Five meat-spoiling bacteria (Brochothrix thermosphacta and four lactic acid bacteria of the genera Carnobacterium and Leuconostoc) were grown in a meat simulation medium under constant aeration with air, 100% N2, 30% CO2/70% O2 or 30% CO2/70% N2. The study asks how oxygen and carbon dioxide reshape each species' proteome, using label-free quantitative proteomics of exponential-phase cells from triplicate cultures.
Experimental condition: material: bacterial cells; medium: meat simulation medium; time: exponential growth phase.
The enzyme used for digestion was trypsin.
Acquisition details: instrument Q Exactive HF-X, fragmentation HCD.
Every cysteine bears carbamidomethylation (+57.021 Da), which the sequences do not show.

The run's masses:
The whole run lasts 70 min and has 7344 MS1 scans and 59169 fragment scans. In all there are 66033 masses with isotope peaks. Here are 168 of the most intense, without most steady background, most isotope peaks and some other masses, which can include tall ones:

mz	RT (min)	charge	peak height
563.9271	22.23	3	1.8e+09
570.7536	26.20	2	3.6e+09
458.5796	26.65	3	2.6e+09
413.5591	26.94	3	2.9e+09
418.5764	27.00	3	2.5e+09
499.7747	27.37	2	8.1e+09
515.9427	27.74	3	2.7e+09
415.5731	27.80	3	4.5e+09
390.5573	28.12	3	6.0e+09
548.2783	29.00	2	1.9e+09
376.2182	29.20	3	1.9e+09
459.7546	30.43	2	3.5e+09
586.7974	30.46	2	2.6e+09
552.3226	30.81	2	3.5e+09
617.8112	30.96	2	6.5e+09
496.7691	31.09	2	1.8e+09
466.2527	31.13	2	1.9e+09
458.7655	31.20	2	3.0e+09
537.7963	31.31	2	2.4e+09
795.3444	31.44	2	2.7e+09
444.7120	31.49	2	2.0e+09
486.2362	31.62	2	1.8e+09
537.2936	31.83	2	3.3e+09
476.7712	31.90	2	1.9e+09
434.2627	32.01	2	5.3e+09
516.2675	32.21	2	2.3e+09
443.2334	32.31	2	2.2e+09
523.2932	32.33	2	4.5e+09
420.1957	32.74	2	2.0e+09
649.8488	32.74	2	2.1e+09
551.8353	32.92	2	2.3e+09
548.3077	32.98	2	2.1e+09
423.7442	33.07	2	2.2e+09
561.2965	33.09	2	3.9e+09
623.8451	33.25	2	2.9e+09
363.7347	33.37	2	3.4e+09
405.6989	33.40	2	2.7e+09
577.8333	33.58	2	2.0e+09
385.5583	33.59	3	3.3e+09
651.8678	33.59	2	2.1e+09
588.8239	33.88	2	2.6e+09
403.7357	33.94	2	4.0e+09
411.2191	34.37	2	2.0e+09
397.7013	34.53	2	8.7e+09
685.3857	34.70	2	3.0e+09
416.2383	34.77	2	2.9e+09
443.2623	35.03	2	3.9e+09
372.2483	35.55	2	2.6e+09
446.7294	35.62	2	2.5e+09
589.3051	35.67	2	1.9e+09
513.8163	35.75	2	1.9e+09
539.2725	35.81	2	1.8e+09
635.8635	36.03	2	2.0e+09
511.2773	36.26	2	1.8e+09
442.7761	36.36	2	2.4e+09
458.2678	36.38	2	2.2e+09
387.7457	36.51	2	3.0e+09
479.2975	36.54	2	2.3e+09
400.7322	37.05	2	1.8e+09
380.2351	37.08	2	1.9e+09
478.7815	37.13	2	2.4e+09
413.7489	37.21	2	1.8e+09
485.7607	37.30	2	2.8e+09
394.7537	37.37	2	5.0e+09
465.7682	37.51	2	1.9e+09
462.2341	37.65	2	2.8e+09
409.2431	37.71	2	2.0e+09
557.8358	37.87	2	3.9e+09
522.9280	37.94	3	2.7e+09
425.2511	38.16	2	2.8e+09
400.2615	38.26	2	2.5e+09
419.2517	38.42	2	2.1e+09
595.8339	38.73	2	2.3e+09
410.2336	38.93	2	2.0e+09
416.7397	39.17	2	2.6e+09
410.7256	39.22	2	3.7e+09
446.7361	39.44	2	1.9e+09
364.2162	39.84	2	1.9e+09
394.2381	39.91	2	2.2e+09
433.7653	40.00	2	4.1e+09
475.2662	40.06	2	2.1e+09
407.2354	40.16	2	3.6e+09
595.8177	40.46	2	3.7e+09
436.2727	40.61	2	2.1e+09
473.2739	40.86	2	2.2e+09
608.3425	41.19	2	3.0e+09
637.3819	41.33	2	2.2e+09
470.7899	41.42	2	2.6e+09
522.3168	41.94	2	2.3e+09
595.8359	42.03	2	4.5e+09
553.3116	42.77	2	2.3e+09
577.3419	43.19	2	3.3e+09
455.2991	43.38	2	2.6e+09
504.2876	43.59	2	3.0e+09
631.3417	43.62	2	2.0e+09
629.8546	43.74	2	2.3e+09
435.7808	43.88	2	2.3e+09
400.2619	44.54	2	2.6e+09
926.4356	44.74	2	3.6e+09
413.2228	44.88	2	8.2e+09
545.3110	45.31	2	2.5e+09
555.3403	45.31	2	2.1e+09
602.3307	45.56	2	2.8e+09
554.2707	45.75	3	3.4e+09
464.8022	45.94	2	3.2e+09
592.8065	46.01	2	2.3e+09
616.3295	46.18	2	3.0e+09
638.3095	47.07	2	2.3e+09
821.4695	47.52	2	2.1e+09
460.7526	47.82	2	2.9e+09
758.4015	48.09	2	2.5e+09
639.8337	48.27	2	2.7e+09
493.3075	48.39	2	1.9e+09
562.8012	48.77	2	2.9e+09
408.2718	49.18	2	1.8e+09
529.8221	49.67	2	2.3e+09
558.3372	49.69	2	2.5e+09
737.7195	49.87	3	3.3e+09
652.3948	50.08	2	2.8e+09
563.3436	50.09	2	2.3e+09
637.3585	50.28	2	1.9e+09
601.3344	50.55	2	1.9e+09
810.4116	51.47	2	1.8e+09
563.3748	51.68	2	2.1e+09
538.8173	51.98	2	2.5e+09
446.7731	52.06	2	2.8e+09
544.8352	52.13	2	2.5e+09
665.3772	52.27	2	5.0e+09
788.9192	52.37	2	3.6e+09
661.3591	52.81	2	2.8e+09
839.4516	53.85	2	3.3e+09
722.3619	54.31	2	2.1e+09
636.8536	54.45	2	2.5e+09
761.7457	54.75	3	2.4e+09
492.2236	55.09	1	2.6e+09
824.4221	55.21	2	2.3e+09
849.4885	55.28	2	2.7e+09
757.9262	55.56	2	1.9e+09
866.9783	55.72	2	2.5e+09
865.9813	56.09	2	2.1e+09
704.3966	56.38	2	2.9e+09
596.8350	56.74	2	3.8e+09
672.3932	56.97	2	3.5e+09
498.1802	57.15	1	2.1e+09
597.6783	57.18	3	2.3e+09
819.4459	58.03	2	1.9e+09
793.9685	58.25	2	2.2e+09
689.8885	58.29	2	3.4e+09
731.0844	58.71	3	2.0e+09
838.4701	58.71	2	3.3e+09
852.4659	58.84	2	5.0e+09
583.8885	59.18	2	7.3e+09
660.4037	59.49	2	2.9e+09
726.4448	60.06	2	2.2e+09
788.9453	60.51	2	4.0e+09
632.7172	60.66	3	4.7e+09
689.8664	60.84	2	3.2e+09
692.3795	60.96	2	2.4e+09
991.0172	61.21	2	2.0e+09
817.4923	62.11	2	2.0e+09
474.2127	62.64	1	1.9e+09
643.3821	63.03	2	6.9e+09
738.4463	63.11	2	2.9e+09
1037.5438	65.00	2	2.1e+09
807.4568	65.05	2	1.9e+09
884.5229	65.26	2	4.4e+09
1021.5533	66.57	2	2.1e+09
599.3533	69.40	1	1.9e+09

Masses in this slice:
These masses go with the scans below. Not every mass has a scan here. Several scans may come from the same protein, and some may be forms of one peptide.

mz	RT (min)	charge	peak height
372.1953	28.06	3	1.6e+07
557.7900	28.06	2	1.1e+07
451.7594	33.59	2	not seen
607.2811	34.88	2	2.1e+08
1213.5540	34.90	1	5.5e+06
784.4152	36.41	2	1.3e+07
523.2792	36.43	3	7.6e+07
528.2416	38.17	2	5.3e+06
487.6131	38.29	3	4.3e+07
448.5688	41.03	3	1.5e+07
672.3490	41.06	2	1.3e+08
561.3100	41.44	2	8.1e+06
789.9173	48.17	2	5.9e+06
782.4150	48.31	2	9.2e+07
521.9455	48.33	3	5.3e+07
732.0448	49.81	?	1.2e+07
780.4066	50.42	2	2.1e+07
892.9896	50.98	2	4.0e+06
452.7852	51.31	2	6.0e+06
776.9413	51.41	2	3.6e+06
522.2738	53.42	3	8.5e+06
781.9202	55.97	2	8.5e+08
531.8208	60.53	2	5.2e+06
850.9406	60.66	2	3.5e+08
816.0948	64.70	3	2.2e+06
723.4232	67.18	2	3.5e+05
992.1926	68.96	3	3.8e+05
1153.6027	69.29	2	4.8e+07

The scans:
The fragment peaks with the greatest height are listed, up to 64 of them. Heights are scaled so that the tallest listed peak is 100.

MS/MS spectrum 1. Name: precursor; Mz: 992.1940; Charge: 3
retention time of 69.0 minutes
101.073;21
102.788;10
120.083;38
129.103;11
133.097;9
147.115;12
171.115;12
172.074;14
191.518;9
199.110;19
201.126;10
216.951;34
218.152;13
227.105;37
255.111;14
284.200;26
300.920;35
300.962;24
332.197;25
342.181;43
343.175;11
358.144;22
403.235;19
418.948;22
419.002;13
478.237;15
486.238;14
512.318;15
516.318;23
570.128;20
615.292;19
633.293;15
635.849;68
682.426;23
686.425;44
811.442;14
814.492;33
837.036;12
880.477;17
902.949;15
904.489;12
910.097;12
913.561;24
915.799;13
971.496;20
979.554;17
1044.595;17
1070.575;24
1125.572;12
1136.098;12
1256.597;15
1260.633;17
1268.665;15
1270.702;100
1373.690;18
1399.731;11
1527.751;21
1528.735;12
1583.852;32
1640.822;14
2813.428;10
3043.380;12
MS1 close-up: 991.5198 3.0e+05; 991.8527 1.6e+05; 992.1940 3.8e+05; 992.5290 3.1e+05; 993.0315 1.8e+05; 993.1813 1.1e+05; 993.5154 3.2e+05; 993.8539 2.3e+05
Ions assigned: y1 (147.115) | y2 (218.152) | y4 (332.197) | y5 (403.235) | y6 (516.318) | y8 (686.425) | y9 (814.492) | y10 (913.561) | y11 (1044.595) | y13 (1270.702) | y13^2+ (635.849) | y14 (1399.731) | b2 (171.115) | b3 (284.200) | b5 (512.318) | b7 (682.426) | b9 (971.496) | b10 (1070.575) | b12 (1268.665) | y1-H2O (129.103) | y2-NH3 (201.126) | PT internal (199.110) | EP internal (227.105) | PTFGTE internal (633.293) | immonium Q (101.073) | immonium F (120.083)
Leading candidate: LGILDAVECVPTFGTEPEMVQGLIAGGAK via the M+2 peak, 99%
Source protein: N-acetylmuramic acid 6-phosphate etherase (murQ, A0A1D2KD16)

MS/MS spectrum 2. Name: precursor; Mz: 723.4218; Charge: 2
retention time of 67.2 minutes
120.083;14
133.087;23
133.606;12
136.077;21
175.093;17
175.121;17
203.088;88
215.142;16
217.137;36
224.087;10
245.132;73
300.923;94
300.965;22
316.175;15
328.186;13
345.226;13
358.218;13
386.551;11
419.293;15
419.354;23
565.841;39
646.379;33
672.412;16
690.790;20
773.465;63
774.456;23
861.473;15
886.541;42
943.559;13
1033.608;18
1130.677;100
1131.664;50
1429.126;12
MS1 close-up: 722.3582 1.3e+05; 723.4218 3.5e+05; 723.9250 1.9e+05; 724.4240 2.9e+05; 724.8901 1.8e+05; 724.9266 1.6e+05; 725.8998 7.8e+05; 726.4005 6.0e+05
Ions assigned: y1 (175.121) | y6 (672.412) | y7 (773.465) | y8 (886.541) | y9 (1033.608) | y10 (1130.677) | y10^2+ (565.841) | b2 (203.088) | b3 (316.175) | a2 (175.093) | IT internal (215.142) | PF-CO internal (217.137) | PF internal (245.132) | IPF internal (358.218) | immonium F (120.083)
Leading candidate: MAIPFITVADIVR, 98%
Source protein: Multifunctional fusion protein (ribAB, A0A291KF64)

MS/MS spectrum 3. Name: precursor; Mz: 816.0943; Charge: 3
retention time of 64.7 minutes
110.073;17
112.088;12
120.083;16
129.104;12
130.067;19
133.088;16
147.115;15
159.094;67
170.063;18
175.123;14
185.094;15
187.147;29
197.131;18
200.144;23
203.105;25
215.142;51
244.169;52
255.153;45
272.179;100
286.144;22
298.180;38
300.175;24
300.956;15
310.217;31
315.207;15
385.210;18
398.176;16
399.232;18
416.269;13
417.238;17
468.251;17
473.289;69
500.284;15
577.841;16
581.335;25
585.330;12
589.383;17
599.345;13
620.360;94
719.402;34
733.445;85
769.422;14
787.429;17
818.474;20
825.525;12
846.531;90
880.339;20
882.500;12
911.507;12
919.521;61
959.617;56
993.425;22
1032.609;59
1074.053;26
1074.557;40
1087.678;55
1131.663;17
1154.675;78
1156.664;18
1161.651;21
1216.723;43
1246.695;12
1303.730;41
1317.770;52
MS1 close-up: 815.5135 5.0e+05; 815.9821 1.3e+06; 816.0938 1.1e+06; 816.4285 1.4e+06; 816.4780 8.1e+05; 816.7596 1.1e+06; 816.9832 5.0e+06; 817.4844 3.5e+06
Ions assigned: y1 (147.115) | y2 (244.169) | y3 (315.207) | y8 (825.525) | y11 (1154.675) | y11^2+ (577.841) | y19^2+ (1074.053) | b2 (300.175) | y1-H2O (129.104) | y3-NH3 (298.180) | a2 (272.179) | immonium H (110.073) | immonium F (120.083) | immonium W (159.094) | y19^2+ isotope (1074.557)
Leading candidate: WLDEYFMGHIPTMGQLVLAPK, 90%
Source protein: methylated-DNA--[protein]-cysteine S-methyltransferase (CNY62_05710, A0A1D2L7T7)
Probable second peptide in the scan: TTITEQLLLFGGAIR [z=2] - b2 (203.105) | y4 (416.269) | b4 (417.238) | y5 (473.289) | y6 (620.360) | y7 (733.445) | b7 (787.429) | y8 (846.531) | y9 (959.617) | y10 (1087.678) | y11 (1216.723) | y12 (1317.770)

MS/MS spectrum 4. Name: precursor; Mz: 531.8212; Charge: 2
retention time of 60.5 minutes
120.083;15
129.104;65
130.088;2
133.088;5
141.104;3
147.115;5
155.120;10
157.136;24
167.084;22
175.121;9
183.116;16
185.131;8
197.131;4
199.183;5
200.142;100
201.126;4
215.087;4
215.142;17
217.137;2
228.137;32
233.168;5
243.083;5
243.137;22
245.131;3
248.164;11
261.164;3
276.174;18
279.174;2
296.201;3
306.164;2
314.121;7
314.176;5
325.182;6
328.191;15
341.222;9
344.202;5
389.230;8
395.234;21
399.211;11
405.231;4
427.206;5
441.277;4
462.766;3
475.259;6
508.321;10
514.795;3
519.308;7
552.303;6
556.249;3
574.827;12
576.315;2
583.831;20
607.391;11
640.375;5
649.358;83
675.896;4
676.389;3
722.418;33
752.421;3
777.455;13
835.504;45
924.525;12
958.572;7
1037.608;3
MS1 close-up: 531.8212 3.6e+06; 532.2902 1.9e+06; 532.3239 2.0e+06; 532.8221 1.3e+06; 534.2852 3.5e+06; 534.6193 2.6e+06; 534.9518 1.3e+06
Ions assigned: y1 (147.115) | y2 (248.164) | y3 (395.234) | y4 (508.321) | y5 (607.391) | y6 (722.418) | y7 (835.504) | b2 (228.137) | b3 (341.222) | y1-H2O (129.104) | y1-NH3 (130.088) | a2 (200.142) | IDV internal (328.191) | LIDV internal (441.277) | DVIF internal (475.259) | immonium F (120.083)
Leading candidate: NLIDVIFTK, 99%
Source protein: Transcriptional regulator (BTBSAS_50111, A0A1D2LMG2)

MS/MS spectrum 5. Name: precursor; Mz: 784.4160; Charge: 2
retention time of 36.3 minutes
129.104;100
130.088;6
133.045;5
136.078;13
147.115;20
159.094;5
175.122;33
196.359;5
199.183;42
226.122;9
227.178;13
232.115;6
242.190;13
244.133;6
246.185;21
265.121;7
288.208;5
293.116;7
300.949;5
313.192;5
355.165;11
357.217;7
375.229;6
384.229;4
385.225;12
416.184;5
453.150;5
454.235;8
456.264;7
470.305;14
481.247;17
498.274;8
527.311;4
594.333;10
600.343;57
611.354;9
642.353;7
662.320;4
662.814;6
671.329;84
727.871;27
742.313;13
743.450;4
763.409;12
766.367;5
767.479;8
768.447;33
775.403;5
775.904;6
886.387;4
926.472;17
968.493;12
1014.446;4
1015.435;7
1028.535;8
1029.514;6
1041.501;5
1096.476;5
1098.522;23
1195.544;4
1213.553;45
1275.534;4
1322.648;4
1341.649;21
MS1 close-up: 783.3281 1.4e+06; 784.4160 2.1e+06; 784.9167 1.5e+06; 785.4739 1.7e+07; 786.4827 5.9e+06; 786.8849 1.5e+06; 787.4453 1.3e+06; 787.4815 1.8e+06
Ions assigned: y1 (147.115) | y2 (246.185) | y3 (375.229) | y5 (600.343) | y6 (763.409) | y7 (926.472) | y8 (1041.501) | y9 (1098.522) | y10 (1213.553) | y11 (1341.649) | y11^2+ (671.329) | y12^2+ (727.871) | b2 (227.178) | b4 (470.305) | b6 (642.353) | b8 (968.493) | b11 (1322.648) | y1-H2O (129.104) | y1-NH3 (130.088) | y3-H2O (357.217) | y10-H2O (1195.544) | y11-H2O^2+ (662.320) | y11-NH3^2+ (662.814) | a2 (199.183) | precursor-H2O^2+ (775.403) | precursor-NH3^2+ (775.904) | PQ internal (226.122) | LK internal (242.190) | KD internal (244.133) | PQE internal (355.165) | KDGD internal (416.184) | PQEV internal (454.235) | immonium Y (136.078)
Leading candidate: ILKDGDYYPQEVK, 99%
Source protein: Coproporphyrin III ferrochelatase (hemH, A0A2X0R689)

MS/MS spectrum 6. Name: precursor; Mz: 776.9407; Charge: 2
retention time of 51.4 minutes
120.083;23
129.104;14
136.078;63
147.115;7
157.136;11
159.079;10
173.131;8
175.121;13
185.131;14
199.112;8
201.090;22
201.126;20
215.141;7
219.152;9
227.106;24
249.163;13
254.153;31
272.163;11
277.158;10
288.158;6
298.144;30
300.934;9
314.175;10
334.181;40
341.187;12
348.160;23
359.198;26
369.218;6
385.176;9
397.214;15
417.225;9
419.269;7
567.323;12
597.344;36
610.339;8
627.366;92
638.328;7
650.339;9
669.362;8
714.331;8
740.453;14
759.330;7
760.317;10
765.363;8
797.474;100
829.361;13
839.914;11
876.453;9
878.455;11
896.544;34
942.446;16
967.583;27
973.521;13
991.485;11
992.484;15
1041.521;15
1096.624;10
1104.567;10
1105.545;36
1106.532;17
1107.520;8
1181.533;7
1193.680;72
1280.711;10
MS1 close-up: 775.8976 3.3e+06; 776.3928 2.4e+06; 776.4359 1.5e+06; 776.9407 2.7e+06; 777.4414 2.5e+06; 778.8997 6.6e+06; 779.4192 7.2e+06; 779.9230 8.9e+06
Ions assigned: y1 (175.121) | y4 (417.225) | y6 (627.366) | y7 (740.453) | y8 (797.474) | y9 (896.544) | y10 (967.583) | y11 (1096.624) | y12 (1193.680) | y12^2+ (597.344) | y13 (1280.711) | b2 (159.079) | b3 (272.163) | b4 (359.198) | y6-NH3 (610.339) | b3-H2O (254.153) | b4-H2O (341.187) | b7-H2O (638.328) | SL-CO internal (173.131) | PE-CO internal (199.112) | EA internal (201.090) | SL internal (201.126) | PE internal (227.106) | SLS internal (288.158) | PEA internal (298.144) | SPEA internal (385.176) | PEAV internal (397.214) | PEAVGL internal (567.323)
Leading candidate: ASLSPEAVGLPLGGQR via the M+1 peak, 99%
Source protein: Transcriptional regulator (BTBSAS_50111, A0A1D2LMG2)

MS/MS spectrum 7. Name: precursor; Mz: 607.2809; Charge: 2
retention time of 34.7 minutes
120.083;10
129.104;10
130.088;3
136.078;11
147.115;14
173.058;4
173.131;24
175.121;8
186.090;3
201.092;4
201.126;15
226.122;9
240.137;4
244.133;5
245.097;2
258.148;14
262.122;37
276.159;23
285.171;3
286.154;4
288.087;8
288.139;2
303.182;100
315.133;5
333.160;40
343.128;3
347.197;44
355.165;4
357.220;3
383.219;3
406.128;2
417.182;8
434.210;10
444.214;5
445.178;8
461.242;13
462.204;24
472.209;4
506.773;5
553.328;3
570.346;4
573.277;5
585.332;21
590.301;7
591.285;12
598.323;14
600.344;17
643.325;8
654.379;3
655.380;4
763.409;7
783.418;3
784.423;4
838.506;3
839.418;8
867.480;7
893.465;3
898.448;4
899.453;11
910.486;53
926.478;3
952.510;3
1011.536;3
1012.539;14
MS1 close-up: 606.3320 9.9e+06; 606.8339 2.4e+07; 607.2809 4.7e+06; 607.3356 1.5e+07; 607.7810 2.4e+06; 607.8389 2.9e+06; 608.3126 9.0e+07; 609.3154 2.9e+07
Compared with scan 5, this peptide measures about 354.27 Da lighter. Recurring here: that scan's y1, y5, y6 and y7. Moved by the same mass: that scan's b6 to 288.087 (b3 here).
Ions assigned: y1 (147.115) | y5 (600.344) | y6 (763.409) | y7 (926.478) | b2 (173.058) | b3 (288.087) | y1-H2O (129.104) | y1-NH3 (130.088) | y3-H2O (357.220) | immonium Y (136.078)
Leading candidate: DGDYYPQEVK, 85%; DGDYYPQVEK, 5%
Source protein: Coproporphyrin III ferrochelatase (hemH, A0A2X0R689)

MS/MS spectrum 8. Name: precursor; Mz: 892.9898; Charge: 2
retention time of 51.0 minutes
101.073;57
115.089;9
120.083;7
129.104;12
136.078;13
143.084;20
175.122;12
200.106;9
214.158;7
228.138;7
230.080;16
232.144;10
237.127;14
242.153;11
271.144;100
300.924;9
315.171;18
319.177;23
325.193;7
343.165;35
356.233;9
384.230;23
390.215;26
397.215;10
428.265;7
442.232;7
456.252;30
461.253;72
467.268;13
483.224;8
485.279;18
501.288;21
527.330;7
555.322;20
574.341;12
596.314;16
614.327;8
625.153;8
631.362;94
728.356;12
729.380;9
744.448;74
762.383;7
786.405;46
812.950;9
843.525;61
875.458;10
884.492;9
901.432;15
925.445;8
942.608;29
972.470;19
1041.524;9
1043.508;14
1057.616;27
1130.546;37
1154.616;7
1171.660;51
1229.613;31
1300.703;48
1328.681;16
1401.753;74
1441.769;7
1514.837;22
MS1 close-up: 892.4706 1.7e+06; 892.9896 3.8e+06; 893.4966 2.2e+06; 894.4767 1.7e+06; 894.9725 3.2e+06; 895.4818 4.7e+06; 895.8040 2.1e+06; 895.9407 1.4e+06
Ions assigned: y1 (175.122) | y2 (232.144) | y3 (319.177) | y4 (390.215) | y5 (461.253) | y6 (574.341) | y7 (631.362) | y8 (744.448) | y9 (843.525) | y11 (1057.616) | y12 (1171.660) | y13 (1300.703) | y14 (1401.753) | y15 (1514.837) | b2 (143.084) | b3 (271.144) | b4 (384.230) | b5 (485.279) | b6 (614.327) | b11 (1154.616) | y16-H2O^2+ (812.950) | b5-H2O (467.268) | b6-H2O (596.314) | b9-NH3 (925.445) | a2 (115.089) | a4 (356.233) | AQ internal (200.106) | QL-CO internal (214.158) | ND internal (230.080) | QL internal (242.153) | immonium Q (101.073)
Leading candidate: AAQLTENDVVIGIAASGR, 99%
Source protein: N-acetylmuramic acid 6-phosphate etherase (murQ, A0A1D2KD16)

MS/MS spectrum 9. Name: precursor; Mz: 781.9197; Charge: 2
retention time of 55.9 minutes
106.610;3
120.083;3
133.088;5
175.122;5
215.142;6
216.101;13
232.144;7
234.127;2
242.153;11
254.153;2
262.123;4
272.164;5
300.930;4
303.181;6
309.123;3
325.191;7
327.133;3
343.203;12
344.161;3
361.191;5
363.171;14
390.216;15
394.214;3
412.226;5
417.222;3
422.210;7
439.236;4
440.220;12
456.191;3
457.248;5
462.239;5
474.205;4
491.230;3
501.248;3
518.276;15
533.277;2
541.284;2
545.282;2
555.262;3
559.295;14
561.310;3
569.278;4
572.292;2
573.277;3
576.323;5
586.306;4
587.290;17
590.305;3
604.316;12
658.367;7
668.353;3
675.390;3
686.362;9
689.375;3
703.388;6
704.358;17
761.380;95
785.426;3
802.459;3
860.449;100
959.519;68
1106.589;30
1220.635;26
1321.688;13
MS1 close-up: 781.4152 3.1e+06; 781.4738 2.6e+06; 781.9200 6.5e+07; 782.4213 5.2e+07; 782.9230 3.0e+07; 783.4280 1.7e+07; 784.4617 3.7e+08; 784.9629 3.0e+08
Ions assigned: y1 (175.122) | y2 (232.144) | y3 (303.181) | y4 (390.216) | y5 (518.276) | y6 (704.358) | y7 (761.380) | y8 (860.449) | y9 (959.519) | y10 (1106.589) | y11 (1220.635) | y12 (1321.688) | b3 (242.153) | b4 (343.203) | b5 (457.248) | b6 (604.316) | b7 (703.388) | b8 (802.459) | y5-NH3 (501.248) | y10-NH3^2+ (545.282) | b4-H2O (325.191) | b5-H2O (439.236) | b5-NH3 (440.220) | b6-H2O (586.306) | b6-NH3 (587.290) | b7-NH3 (686.362) | b8-NH3 (785.426) | a6 (576.323) | a7 (675.390) | IT internal (215.142) | TN internal (216.101) | NF-CO internal (234.127) | GIT-H2O internal (254.153) | NF internal (262.123) | GIT internal (272.164) | QSAG internal (344.161) | NFV internal (361.191) | TNF internal (363.171) | TNFV internal (462.239) | immonium F (120.083)
Leading candidate: AGITNFVVGWQSAGR, 99%
Source protein: Coproporphyrin III ferrochelatase (hemH, A0A2X0R689)

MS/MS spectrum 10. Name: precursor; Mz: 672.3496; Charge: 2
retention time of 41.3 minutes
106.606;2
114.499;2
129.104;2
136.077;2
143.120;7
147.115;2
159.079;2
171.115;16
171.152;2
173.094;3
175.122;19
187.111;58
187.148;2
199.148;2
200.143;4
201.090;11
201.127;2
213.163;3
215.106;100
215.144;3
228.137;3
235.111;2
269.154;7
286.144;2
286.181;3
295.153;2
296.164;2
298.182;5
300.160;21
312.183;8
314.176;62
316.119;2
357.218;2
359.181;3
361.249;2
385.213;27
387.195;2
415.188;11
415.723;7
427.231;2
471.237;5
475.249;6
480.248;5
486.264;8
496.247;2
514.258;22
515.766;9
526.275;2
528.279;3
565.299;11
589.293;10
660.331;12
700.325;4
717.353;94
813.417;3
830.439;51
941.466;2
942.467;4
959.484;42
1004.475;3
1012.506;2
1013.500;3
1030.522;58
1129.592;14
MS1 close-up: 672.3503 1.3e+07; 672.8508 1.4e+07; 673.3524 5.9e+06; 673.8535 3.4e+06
Ions assigned: y1 (175.122) | y2 (312.183) | y3 (475.249) | y4 (589.293) | y5 (660.331) | y6 (717.353) | y6^2+ (359.181) | y7 (830.439) | y7^2+ (415.723) | y8 (959.484) | y8^2+ (480.248) | y9 (1030.522) | y9^2+ (515.766) | y10 (1129.592) | y10^2+ (565.299) | b2 (215.106) | b3 (314.176) | b4 (385.213) | b5 (514.258) | y2-NH3 (295.153) | y6-NH3 (700.325) | y7-NH3 (813.417) | y8-H2O (941.466) | y8-H2O^2+ (471.237) | y9-H2O (1012.506) | y9-NH3 (1013.500) | b3-H2O (296.164) | b5-H2O (496.247) | a2 (187.111) | a3 (286.181) | a4 (357.218) | a5 (486.264) | VA-CO internal (143.120) | VA internal (171.115) | VV-CO internal (171.152) | AE-CO internal (173.094) | VV internal (199.148) | AE internal (201.090) | VAE internal (300.160) | immonium Y (136.077)
Leading candidate: DVVAEIGANYHR, 99%
Source protein: Coproporphyrin III ferrochelatase (hemH, A0A2X0R689)

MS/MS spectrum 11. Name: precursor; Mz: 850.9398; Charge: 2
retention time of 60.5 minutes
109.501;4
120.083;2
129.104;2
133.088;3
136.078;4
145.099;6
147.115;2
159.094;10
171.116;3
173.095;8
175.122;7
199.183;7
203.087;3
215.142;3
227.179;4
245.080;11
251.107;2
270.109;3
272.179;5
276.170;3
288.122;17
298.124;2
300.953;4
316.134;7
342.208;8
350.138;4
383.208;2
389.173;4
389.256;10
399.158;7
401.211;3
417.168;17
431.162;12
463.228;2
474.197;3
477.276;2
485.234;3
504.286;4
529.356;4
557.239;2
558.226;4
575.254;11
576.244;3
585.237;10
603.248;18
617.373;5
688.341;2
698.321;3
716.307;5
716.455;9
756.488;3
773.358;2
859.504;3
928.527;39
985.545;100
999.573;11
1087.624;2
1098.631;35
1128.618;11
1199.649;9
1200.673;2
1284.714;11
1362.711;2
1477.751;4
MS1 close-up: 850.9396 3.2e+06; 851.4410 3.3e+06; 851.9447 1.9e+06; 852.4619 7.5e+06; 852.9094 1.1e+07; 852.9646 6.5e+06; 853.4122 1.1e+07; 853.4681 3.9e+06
Ions assigned: y1 (175.122) | y2 (276.170) | y3 (389.256) | y4 (504.286) | y5 (617.373) | y8 (928.527) | y9 (985.545) | y10 (1098.631) | y11 (1284.714) | b2 (173.095) | b3 (288.122) | b4 (417.168) | b5 (603.248) | b7 (773.358) | b3-H2O (270.109) | b4-H2O (399.158) | b5-H2O (585.237) | b6-H2O (698.321) | a2 (145.099) | a4 (389.173) | a5 (575.254) | IG internal (171.116) | LT internal (215.142) | DE internal (245.080) | EW-H2O internal (298.124) | EW internal (316.134) | LDL internal (342.208) | DEW internal (431.162) | immonium W (159.094)
Leading candidate: TADEWIGPDVLDLTR, 99%
Source protein: Coproporphyrin III ferrochelatase (hemH, A0A2X0R689)

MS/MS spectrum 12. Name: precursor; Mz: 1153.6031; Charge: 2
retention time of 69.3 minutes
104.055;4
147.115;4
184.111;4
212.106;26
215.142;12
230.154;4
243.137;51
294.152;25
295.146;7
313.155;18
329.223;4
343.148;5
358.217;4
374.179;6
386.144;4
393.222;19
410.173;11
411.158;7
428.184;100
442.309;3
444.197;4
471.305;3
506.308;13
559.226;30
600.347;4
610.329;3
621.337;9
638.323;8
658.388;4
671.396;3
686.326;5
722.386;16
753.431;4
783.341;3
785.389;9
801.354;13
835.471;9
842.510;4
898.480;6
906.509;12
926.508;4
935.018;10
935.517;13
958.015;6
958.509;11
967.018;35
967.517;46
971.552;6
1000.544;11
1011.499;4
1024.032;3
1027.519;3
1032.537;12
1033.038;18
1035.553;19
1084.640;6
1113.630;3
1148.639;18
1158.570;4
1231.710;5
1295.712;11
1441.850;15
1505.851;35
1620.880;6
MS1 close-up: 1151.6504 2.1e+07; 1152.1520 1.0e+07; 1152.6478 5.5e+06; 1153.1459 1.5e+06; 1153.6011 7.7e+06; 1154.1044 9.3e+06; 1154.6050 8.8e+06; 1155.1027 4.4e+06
Ions assigned: y1 (147.115) | y2 (294.152) | y3 (393.222) | y4 (506.308) | y5 (621.337) | y6 (722.386) | y7 (835.471) | y8 (906.509) | y9 (1035.553) | y10 (1148.639) | y11 (1295.712) | y13 (1505.851) | y13^2+ (753.431) | y14 (1620.880) | y17^2+ (967.018) | y18^2+ (1032.537) | b2 (243.137) | b3 (374.179) | b6 (686.326) | b7 (801.354) | b9 (1011.499) | b10 (1158.570) | y2-CH4SO (230.154) | y3-CH4SO (329.223) | y4-CH4SO (442.309) | y6-CH4SO (658.388) | y8-CH4SO (842.510) | y9-CH4SO (971.552) | y10-CH4SO (1084.640) | y11-CH4SO (1231.710) | y13-CH4SO (1441.850) | y17-CH4SO^2+ (935.018) | y17-H2O^2+ (958.015) | y17-NH3^2+ (958.509) | y18-CH4SO^2+ (1000.544) | y18-NH3^2+ (1024.032) | b7-H2O (783.341) | a2 (215.142) | PN-CO internal (184.111) | PN internal (212.106) | PNT-H2O internal (295.146) | PNT internal (313.155) | MPN internal (343.148) | PLF internal (358.217) | PNTD internal (428.184) | MPNT internal (444.197) | PLFI internal (471.305) | PLFIE internal (600.347) | PNTDPL internal (638.323) | immonium M (104.055) | y17-CH4SO^2+ isotope (935.517) | y17^2+ isotope (967.517) | y18^2+ isotope (1033.038)
Leading candidate: LEMPNTDPLFIEALTDIVM[Oxidation]K, 99%
Source protein: Coproporphyrin III ferrochelatase (hemH, A0A2X0R689)

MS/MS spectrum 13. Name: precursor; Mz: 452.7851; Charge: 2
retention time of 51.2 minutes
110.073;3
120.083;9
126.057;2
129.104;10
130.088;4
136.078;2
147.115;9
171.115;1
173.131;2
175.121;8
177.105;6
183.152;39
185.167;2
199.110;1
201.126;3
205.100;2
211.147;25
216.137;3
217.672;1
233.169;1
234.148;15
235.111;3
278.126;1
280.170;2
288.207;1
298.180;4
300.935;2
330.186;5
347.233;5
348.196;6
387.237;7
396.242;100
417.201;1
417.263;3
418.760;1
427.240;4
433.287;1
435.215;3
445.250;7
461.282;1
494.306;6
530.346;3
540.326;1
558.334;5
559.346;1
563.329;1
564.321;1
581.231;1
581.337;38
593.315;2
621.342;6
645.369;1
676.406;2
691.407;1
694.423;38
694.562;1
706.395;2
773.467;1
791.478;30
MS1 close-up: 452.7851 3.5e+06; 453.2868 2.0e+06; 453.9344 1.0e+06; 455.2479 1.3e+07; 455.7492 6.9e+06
Ions assigned: y1 (147.115) | y2 (234.148) | y3 (347.233) | y4 (494.306) | y5 (581.337) | y6 (694.423) | y7 (791.478) | y7^2+ (396.242) | b2 (211.147) | b5 (558.334) | y1-H2O (129.104) | y1-NH3 (130.088) | y2-H2O (216.137) | y5-H2O (563.329) | y6-H2O (676.406) | y7-H2O (773.467) | y7-H2O^2+ (387.237) | b5-H2O (540.326) | a2 (183.152) | LS-CO internal (173.131) | LS internal (201.126) | SF internal (235.111) | PLS-H2O internal (280.170) | PLS internal (298.180) | LSF-H2O internal (330.186) | LSF internal (348.196) | PLSF internal (445.250) | LSFI internal (461.282) | PLSFIS internal (645.369) | immonium F (120.083)
Leading candidate: LPLSFISK, 99%
Source protein: Lipoprotein (CNY62_07430, A0A1D2K100)

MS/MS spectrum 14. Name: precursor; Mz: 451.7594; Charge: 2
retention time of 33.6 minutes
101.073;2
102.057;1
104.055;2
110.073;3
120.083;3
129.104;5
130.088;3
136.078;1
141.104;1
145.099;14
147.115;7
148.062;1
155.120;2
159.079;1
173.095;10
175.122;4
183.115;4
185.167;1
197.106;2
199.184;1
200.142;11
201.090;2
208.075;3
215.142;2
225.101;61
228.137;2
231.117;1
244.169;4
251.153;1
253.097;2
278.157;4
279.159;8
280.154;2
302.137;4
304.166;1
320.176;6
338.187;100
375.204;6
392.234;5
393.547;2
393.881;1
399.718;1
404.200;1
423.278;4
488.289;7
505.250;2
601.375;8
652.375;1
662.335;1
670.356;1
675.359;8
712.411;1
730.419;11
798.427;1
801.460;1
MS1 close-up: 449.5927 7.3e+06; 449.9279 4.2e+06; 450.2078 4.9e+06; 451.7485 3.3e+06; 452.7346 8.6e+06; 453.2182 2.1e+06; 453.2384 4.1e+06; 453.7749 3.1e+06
Ions assigned: y1 (175.122) | y2 (304.166) | y3 (375.204) | y4 (488.289) | y5 (601.375) | y6 (730.419) | y7 (801.460) | b2 (173.095) | b3 (302.137) | y6-H2O (712.411) | a2 (145.099) | immonium E (102.057)
Leading candidate: TAELIAER, 99%
Source protein: Coproporphyrin III ferrochelatase (hemH, A0A2X0R689)

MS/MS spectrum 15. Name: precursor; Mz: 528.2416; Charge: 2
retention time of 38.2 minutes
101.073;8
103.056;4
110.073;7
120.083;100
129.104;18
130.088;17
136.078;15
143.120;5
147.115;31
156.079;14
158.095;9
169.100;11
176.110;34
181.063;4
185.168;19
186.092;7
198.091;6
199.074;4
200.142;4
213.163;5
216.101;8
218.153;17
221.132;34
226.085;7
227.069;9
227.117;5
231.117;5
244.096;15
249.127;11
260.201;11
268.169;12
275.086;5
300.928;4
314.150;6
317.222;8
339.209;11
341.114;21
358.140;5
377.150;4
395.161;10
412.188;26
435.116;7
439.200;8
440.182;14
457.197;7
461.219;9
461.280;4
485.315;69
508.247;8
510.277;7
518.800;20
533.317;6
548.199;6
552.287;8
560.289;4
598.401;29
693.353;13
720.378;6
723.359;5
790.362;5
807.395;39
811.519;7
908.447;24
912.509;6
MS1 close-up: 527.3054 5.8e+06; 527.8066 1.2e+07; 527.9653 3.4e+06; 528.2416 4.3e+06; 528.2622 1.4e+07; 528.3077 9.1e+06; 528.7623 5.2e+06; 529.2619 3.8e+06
Ions assigned: y1 (156.079) | y2 (227.117) | y3 (314.150) | y4 (461.219) | y4^2+ (231.117) | y5 (560.289) | y6 (723.359) | b2 (186.092) | a2 (158.095) | immonium H (110.073) | immonium F (120.083) | immonium Y (136.078)
Leading candidate: NAM[Oxidation]YVFSAH, 90%
Source protein: Coproporphyrin III ferrochelatase (hemH, A0A2X0R689)

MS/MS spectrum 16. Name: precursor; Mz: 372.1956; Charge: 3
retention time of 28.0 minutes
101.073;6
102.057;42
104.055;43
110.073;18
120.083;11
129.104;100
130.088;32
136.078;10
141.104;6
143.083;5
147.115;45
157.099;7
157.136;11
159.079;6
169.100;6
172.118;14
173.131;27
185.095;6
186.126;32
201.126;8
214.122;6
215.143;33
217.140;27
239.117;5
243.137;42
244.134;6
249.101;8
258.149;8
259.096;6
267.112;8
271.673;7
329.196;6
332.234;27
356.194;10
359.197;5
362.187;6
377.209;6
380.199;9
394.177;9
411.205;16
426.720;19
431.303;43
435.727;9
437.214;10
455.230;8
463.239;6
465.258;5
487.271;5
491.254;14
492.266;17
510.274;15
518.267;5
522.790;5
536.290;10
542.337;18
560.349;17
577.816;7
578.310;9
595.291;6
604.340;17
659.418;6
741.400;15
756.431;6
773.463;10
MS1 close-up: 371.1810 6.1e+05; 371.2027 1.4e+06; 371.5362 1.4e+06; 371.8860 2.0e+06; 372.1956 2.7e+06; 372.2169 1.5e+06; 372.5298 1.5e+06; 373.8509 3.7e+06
Ions assigned: y1 (147.115) | y3 (377.209) | y4 (491.254) | y5 (604.340) | y6 (741.400) | y7^2+ (435.727) | y8^2+ (492.266) | y1-H2O (129.104) | y1-NH3 (130.088) | y2-H2O (258.149) | y3-H2O (359.197) | y7-H2O^2+ (426.720) | b7-H2O^2+ (411.205) | a2 (217.140) | IEH-H2O internal (362.187) | IEH internal (380.199) | immonium E (102.057) | immonium M (104.055) | immonium H (110.073)
Leading candidate: MIEHLNTEK, 99%
Source protein: N-acetylmuramic acid 6-phosphate etherase (murQ, A0A1D2KD16)

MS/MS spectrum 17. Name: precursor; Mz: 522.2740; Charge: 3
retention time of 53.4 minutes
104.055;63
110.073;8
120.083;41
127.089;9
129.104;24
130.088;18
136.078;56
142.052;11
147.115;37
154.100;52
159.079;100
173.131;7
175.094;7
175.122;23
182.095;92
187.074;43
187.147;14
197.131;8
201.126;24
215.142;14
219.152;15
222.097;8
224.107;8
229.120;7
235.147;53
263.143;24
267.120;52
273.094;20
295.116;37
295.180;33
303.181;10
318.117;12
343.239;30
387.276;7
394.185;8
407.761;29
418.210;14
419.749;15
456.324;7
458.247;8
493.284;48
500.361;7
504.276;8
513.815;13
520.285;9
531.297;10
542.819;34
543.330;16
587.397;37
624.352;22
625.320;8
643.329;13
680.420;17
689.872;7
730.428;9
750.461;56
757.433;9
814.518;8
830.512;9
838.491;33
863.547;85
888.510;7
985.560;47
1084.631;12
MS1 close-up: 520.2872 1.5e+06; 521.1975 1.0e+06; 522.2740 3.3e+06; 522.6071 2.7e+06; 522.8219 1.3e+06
Ions assigned: y1 (147.115) | y3 (343.239) | y4 (456.324) | y6 (680.420) | y8 (838.491) | y8^2+ (419.749) | y9 (985.560) | y9^2+ (493.284) | y10 (1084.631) | y10^2+ (542.819) | y11^2+ (624.352) | y12^2+ (689.872) | b2 (187.074) | b3 (318.117) | y1-H2O (129.104) | y1-NH3 (130.088) | a2 (159.079) | SL-CO internal (173.131) | PV internal (197.131) | SL internal (201.126) | YV-CO internal (235.147) | YV internal (263.143) | MY-CO internal (267.120) | MY internal (295.116) | MYV internal (394.185) | immonium M (104.055) | immonium H (110.073) | immonium F (120.083) | immonium Y (136.078)
Leading candidate: N[Deamidated]AMYVFSAHSLPVK, 98%
Source protein: Coproporphyrin III ferrochelatase (hemH, A0A2X0R689)

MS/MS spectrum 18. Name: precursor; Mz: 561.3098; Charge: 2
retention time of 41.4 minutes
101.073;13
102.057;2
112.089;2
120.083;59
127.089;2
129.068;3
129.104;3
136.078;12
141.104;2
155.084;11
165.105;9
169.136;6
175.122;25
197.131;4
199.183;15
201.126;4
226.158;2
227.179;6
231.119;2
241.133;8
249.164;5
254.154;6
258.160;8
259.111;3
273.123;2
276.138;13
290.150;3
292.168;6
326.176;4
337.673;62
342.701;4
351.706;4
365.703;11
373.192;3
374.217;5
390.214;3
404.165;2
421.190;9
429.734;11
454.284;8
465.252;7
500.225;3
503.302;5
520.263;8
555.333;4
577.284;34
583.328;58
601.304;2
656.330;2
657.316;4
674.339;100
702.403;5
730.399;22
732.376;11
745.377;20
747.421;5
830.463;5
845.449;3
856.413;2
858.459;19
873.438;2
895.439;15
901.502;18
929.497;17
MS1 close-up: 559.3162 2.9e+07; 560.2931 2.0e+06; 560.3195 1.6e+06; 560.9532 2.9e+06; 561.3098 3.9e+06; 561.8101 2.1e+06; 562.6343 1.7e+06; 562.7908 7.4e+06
Ions assigned: y1 (175.122) | y4 (390.214) | y5 (503.302) | y8 (732.376) | y9 (895.439) | b2 (227.179) | y4-NH3 (373.192) | b6-H2O (601.304) | a2 (199.183) | immonium R-NH3 (112.089) | immonium Y (136.078)
Leading candidate: LLYGGDIGSAR, 90%
Source protein: methylated-DNA--[protein]-cysteine S-methyltransferase (CNY62_05710, A0A1D2L7T7)

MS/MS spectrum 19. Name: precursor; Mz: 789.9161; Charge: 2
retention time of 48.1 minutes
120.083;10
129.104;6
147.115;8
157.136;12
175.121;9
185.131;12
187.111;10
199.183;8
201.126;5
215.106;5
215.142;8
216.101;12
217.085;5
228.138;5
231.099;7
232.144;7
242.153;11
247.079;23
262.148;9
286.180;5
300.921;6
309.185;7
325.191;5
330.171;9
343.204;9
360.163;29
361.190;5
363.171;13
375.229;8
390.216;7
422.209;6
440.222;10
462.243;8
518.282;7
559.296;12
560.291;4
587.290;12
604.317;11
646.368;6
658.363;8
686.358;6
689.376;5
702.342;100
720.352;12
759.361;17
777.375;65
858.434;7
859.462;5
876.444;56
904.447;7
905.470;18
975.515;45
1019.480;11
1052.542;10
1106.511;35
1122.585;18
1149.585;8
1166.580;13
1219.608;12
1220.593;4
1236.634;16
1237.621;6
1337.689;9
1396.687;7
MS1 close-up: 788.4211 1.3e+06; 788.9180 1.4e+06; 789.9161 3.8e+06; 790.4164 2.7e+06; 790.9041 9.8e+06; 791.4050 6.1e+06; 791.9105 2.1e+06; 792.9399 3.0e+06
Against scan 9, the neutral mass is about 15.99 Da heavier. Shared peaks include that scan's b3, b4, b6, y1, y2 and y4. Shifted by that mass: that scan's y6 to 720.352, y7 to 777.375, y8 to 876.444, y9 to 975.515, y10 to 1122.585.
Ions assigned: y1 (175.121) | y2 (232.144) | y4 (390.216) | y6 (720.352) | y7 (777.375) | y8 (876.444) | y9 (975.515) | y10 (1122.585) | y11 (1236.634) | y12 (1337.689) | b3 (242.153) | b4 (343.204) | b6 (604.317) | y6-H2O (702.342) | y7-H2O (759.361) | y8-H2O (858.434) | y11-NH3 (1219.608) | b4-H2O (325.191) | b5-NH3 (440.222) | b6-NH3 (587.290) | b7-NH3 (686.358) | IT internal (215.142) | TN internal (216.101) | NFV internal (361.190) | TNF internal (363.171) | TNFV internal (462.243) | immonium F (120.083)
Leading candidate: AGITNFVVGW[Oxidation]QSAGR, 75%
Source protein: Coproporphyrin III ferrochelatase (hemH, A0A2X0R689), if the peptide is right

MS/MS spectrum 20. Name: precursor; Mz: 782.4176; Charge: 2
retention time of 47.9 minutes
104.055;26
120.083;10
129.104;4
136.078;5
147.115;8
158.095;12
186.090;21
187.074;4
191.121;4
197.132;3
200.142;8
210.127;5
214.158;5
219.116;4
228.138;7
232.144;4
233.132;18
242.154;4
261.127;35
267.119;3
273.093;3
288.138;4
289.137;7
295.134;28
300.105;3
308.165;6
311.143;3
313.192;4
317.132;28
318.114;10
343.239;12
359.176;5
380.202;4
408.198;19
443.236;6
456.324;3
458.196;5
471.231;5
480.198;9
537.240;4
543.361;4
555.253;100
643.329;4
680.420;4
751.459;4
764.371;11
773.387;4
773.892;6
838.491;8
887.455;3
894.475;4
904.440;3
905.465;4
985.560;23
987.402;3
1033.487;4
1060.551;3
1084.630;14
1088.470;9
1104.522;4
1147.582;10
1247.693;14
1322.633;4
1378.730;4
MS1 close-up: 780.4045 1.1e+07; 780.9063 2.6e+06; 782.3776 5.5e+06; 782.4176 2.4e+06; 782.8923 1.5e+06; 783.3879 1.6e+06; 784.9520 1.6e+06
Compared with scan 17, the neutral mass is about 0.98 Da lighter. Recurring here: that scan's y1, y3, y4, y6, y8, y9 and y10. Shifted by that mass: scan 17's b2 to 186.090, b3 to 317.132.
Ions assigned: y1 (147.115) | y3 (343.239) | y4 (456.324) | y5 (543.361) | y6 (680.420) | y7 (751.459) | y8 (838.491) | y9 (985.560) | y10 (1084.630) | y11 (1247.693) | y12 (1378.730) | b2 (186.090) | b3 (317.132) | b4 (480.198) | y1-H2O (129.104) | b3-NH3 (300.105) | a2 (158.095) | a3 (289.137) | immonium M (104.055) | immonium F (120.083) | immonium Y (136.078)
Leading candidate: NAMYVFSAHSLPVK, 99%
Source protein: Coproporphyrin III ferrochelatase (hemH, A0A2X0R689)

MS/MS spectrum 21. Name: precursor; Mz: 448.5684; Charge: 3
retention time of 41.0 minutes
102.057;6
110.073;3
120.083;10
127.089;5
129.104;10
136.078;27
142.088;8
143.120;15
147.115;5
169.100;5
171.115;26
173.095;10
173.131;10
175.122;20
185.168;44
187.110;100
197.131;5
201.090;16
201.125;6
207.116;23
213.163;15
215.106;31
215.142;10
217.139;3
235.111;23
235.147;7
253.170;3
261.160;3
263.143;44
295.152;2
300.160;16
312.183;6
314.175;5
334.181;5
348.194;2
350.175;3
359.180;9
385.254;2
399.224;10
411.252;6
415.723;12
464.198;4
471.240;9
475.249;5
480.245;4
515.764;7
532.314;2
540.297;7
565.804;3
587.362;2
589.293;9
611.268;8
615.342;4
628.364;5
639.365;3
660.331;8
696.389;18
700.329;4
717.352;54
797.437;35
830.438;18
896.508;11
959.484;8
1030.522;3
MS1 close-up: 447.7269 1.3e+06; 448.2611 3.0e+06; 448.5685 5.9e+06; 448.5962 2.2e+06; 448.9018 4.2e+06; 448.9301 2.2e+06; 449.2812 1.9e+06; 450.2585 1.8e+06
Same neutral mass as scan 10, at another charge and at about the same time. Recurring here: scan 10's y6, y6^2+, y7, y7^2+, y8, y8^2+, y9 and y9^2+.
Ions assigned: y1 (175.122) | y2 (312.183) | y3 (475.249) | y4 (589.293) | y4^2+ (295.152) | y5 (660.331) | y6 (717.352) | y6^2+ (359.180) | y7 (830.438) | y7^2+ (415.723) | y8 (959.484) | y8^2+ (480.245) | y9 (1030.522) | y9^2+ (515.764) | b2 (215.106) | b3 (314.175) | y6-NH3 (700.329) | y8-H2O^2+ (471.240) | a2 (187.110) | VA-CO internal (143.120) | VA internal (171.115) | AE-CO internal (173.095) | AE internal (201.090) | VAE internal (300.160) | immonium E (102.057) | immonium H (110.073) | immonium Y (136.078)
Leading candidate: DVVAEIGANYHR, 99%
Source protein: Coproporphyrin III ferrochelatase (hemH, A0A2X0R689)
Probable second peptide in the scan: LVAYVTGVEHVR [z=3] - b2 (213.163) | y3 (411.252) | y4 (540.297) | y5 (639.365) | y6 (696.389) | y7 (797.437) | y8 (896.508)

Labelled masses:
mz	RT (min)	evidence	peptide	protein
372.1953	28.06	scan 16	MIEHLNTEK	murQ
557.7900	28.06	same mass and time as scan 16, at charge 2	MIEHLNTEK	murQ
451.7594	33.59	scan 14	TAELIAER	hemH
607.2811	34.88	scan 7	DGDYYPQEVK	hemH
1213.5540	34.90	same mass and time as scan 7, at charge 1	DGDYYPQEVK	hemH
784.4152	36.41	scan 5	ILKDGDYYPQEVK	hemH
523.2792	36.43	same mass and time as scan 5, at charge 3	ILKDGDYYPQEVK	hemH
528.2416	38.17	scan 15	NAM[Oxidation]YVFSAH	hemH
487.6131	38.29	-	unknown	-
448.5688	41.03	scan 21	DVVAEIGANYHR	hemH
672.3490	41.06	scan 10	DVVAEIGANYHR	hemH
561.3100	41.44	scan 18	LLYGGDIGSAR	methylated-DNA--[protein]-cysteine S-methyltransferase (A0A1D2L7T7)
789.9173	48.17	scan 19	AGITNFVVGW[Oxidation]QSAGR (uncertain)	hemH, if the peptide is right
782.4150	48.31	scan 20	NAMYVFSAHSLPVK	hemH
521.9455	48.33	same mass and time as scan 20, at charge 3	NAMYVFSAHSLPVK	hemH
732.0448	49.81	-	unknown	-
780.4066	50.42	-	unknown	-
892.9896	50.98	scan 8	AAQLTENDVVIGIAASGR	murQ
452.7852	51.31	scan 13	LPLSFISK	Lipoprotein (A0A1D2K100)
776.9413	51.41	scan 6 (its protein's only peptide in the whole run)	ASLSPEAVGLPLGGQR via the M+1 peak	Transcriptional regulator (A0A1D2LMG2) (rests on one peptide)
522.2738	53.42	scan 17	N[Deamidated]AMYVFSAHSLPVK	hemH
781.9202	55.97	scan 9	AGITNFVVGWQSAGR	hemH
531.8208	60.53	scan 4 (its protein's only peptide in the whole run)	NLIDVIFTK	Transcriptional regulator (A0A1D2LMG2) (rests on one peptide)
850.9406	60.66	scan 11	TADEWIGPDVLDLTR	hemH
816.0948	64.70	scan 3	WLDEYFMGHIPTMGQLVLAPK	methylated-DNA--[protein]-cysteine S-methyltransferase (A0A1D2L7T7)
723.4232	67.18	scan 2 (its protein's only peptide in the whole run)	MAIPFITVADIVR	ribAB (rests on one peptide)
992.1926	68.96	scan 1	LGILDAVECVPTFGTEPEMVQGLIAGGAK via the M+2 peak	murQ
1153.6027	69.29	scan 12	LEMPNTDPLFIEALTDIVM[Oxidation]K	hemH

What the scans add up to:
- Scans 1, 8 and 16: 3 peptides of N-acetylmuramic acid 6-phosphate etherase (murQ, A0A1D2KD16). These scans cover residues 1-9, 75-103 and 125-142 of its 297 residues.
- Scans 3 and 18: 2 peptides of methylated-DNA--[protein]-cysteine S-methyltransferase (CNY62_05710, A0A1D2L7T7). These scans cover residues 57-77 and 109-119 of its 167 residues.
- Scans 4 and 6: 2 peptides of Transcriptional regulator (BTBSAS_50111, A0A1D2LMG2). These scans cover residues 19-34 and 159-167 of its 270 residues.
- Scans 5, 7, 9, 10, 11, 12, 14, 15, 17, 20 and 21: 9 peptides of Coproporphyrin III ferrochelatase (hemH, A0A2X0R689). These scans cover residues 174-200, 202-239 and 273-304 of its 310 residues. Scan 19 may belong here too.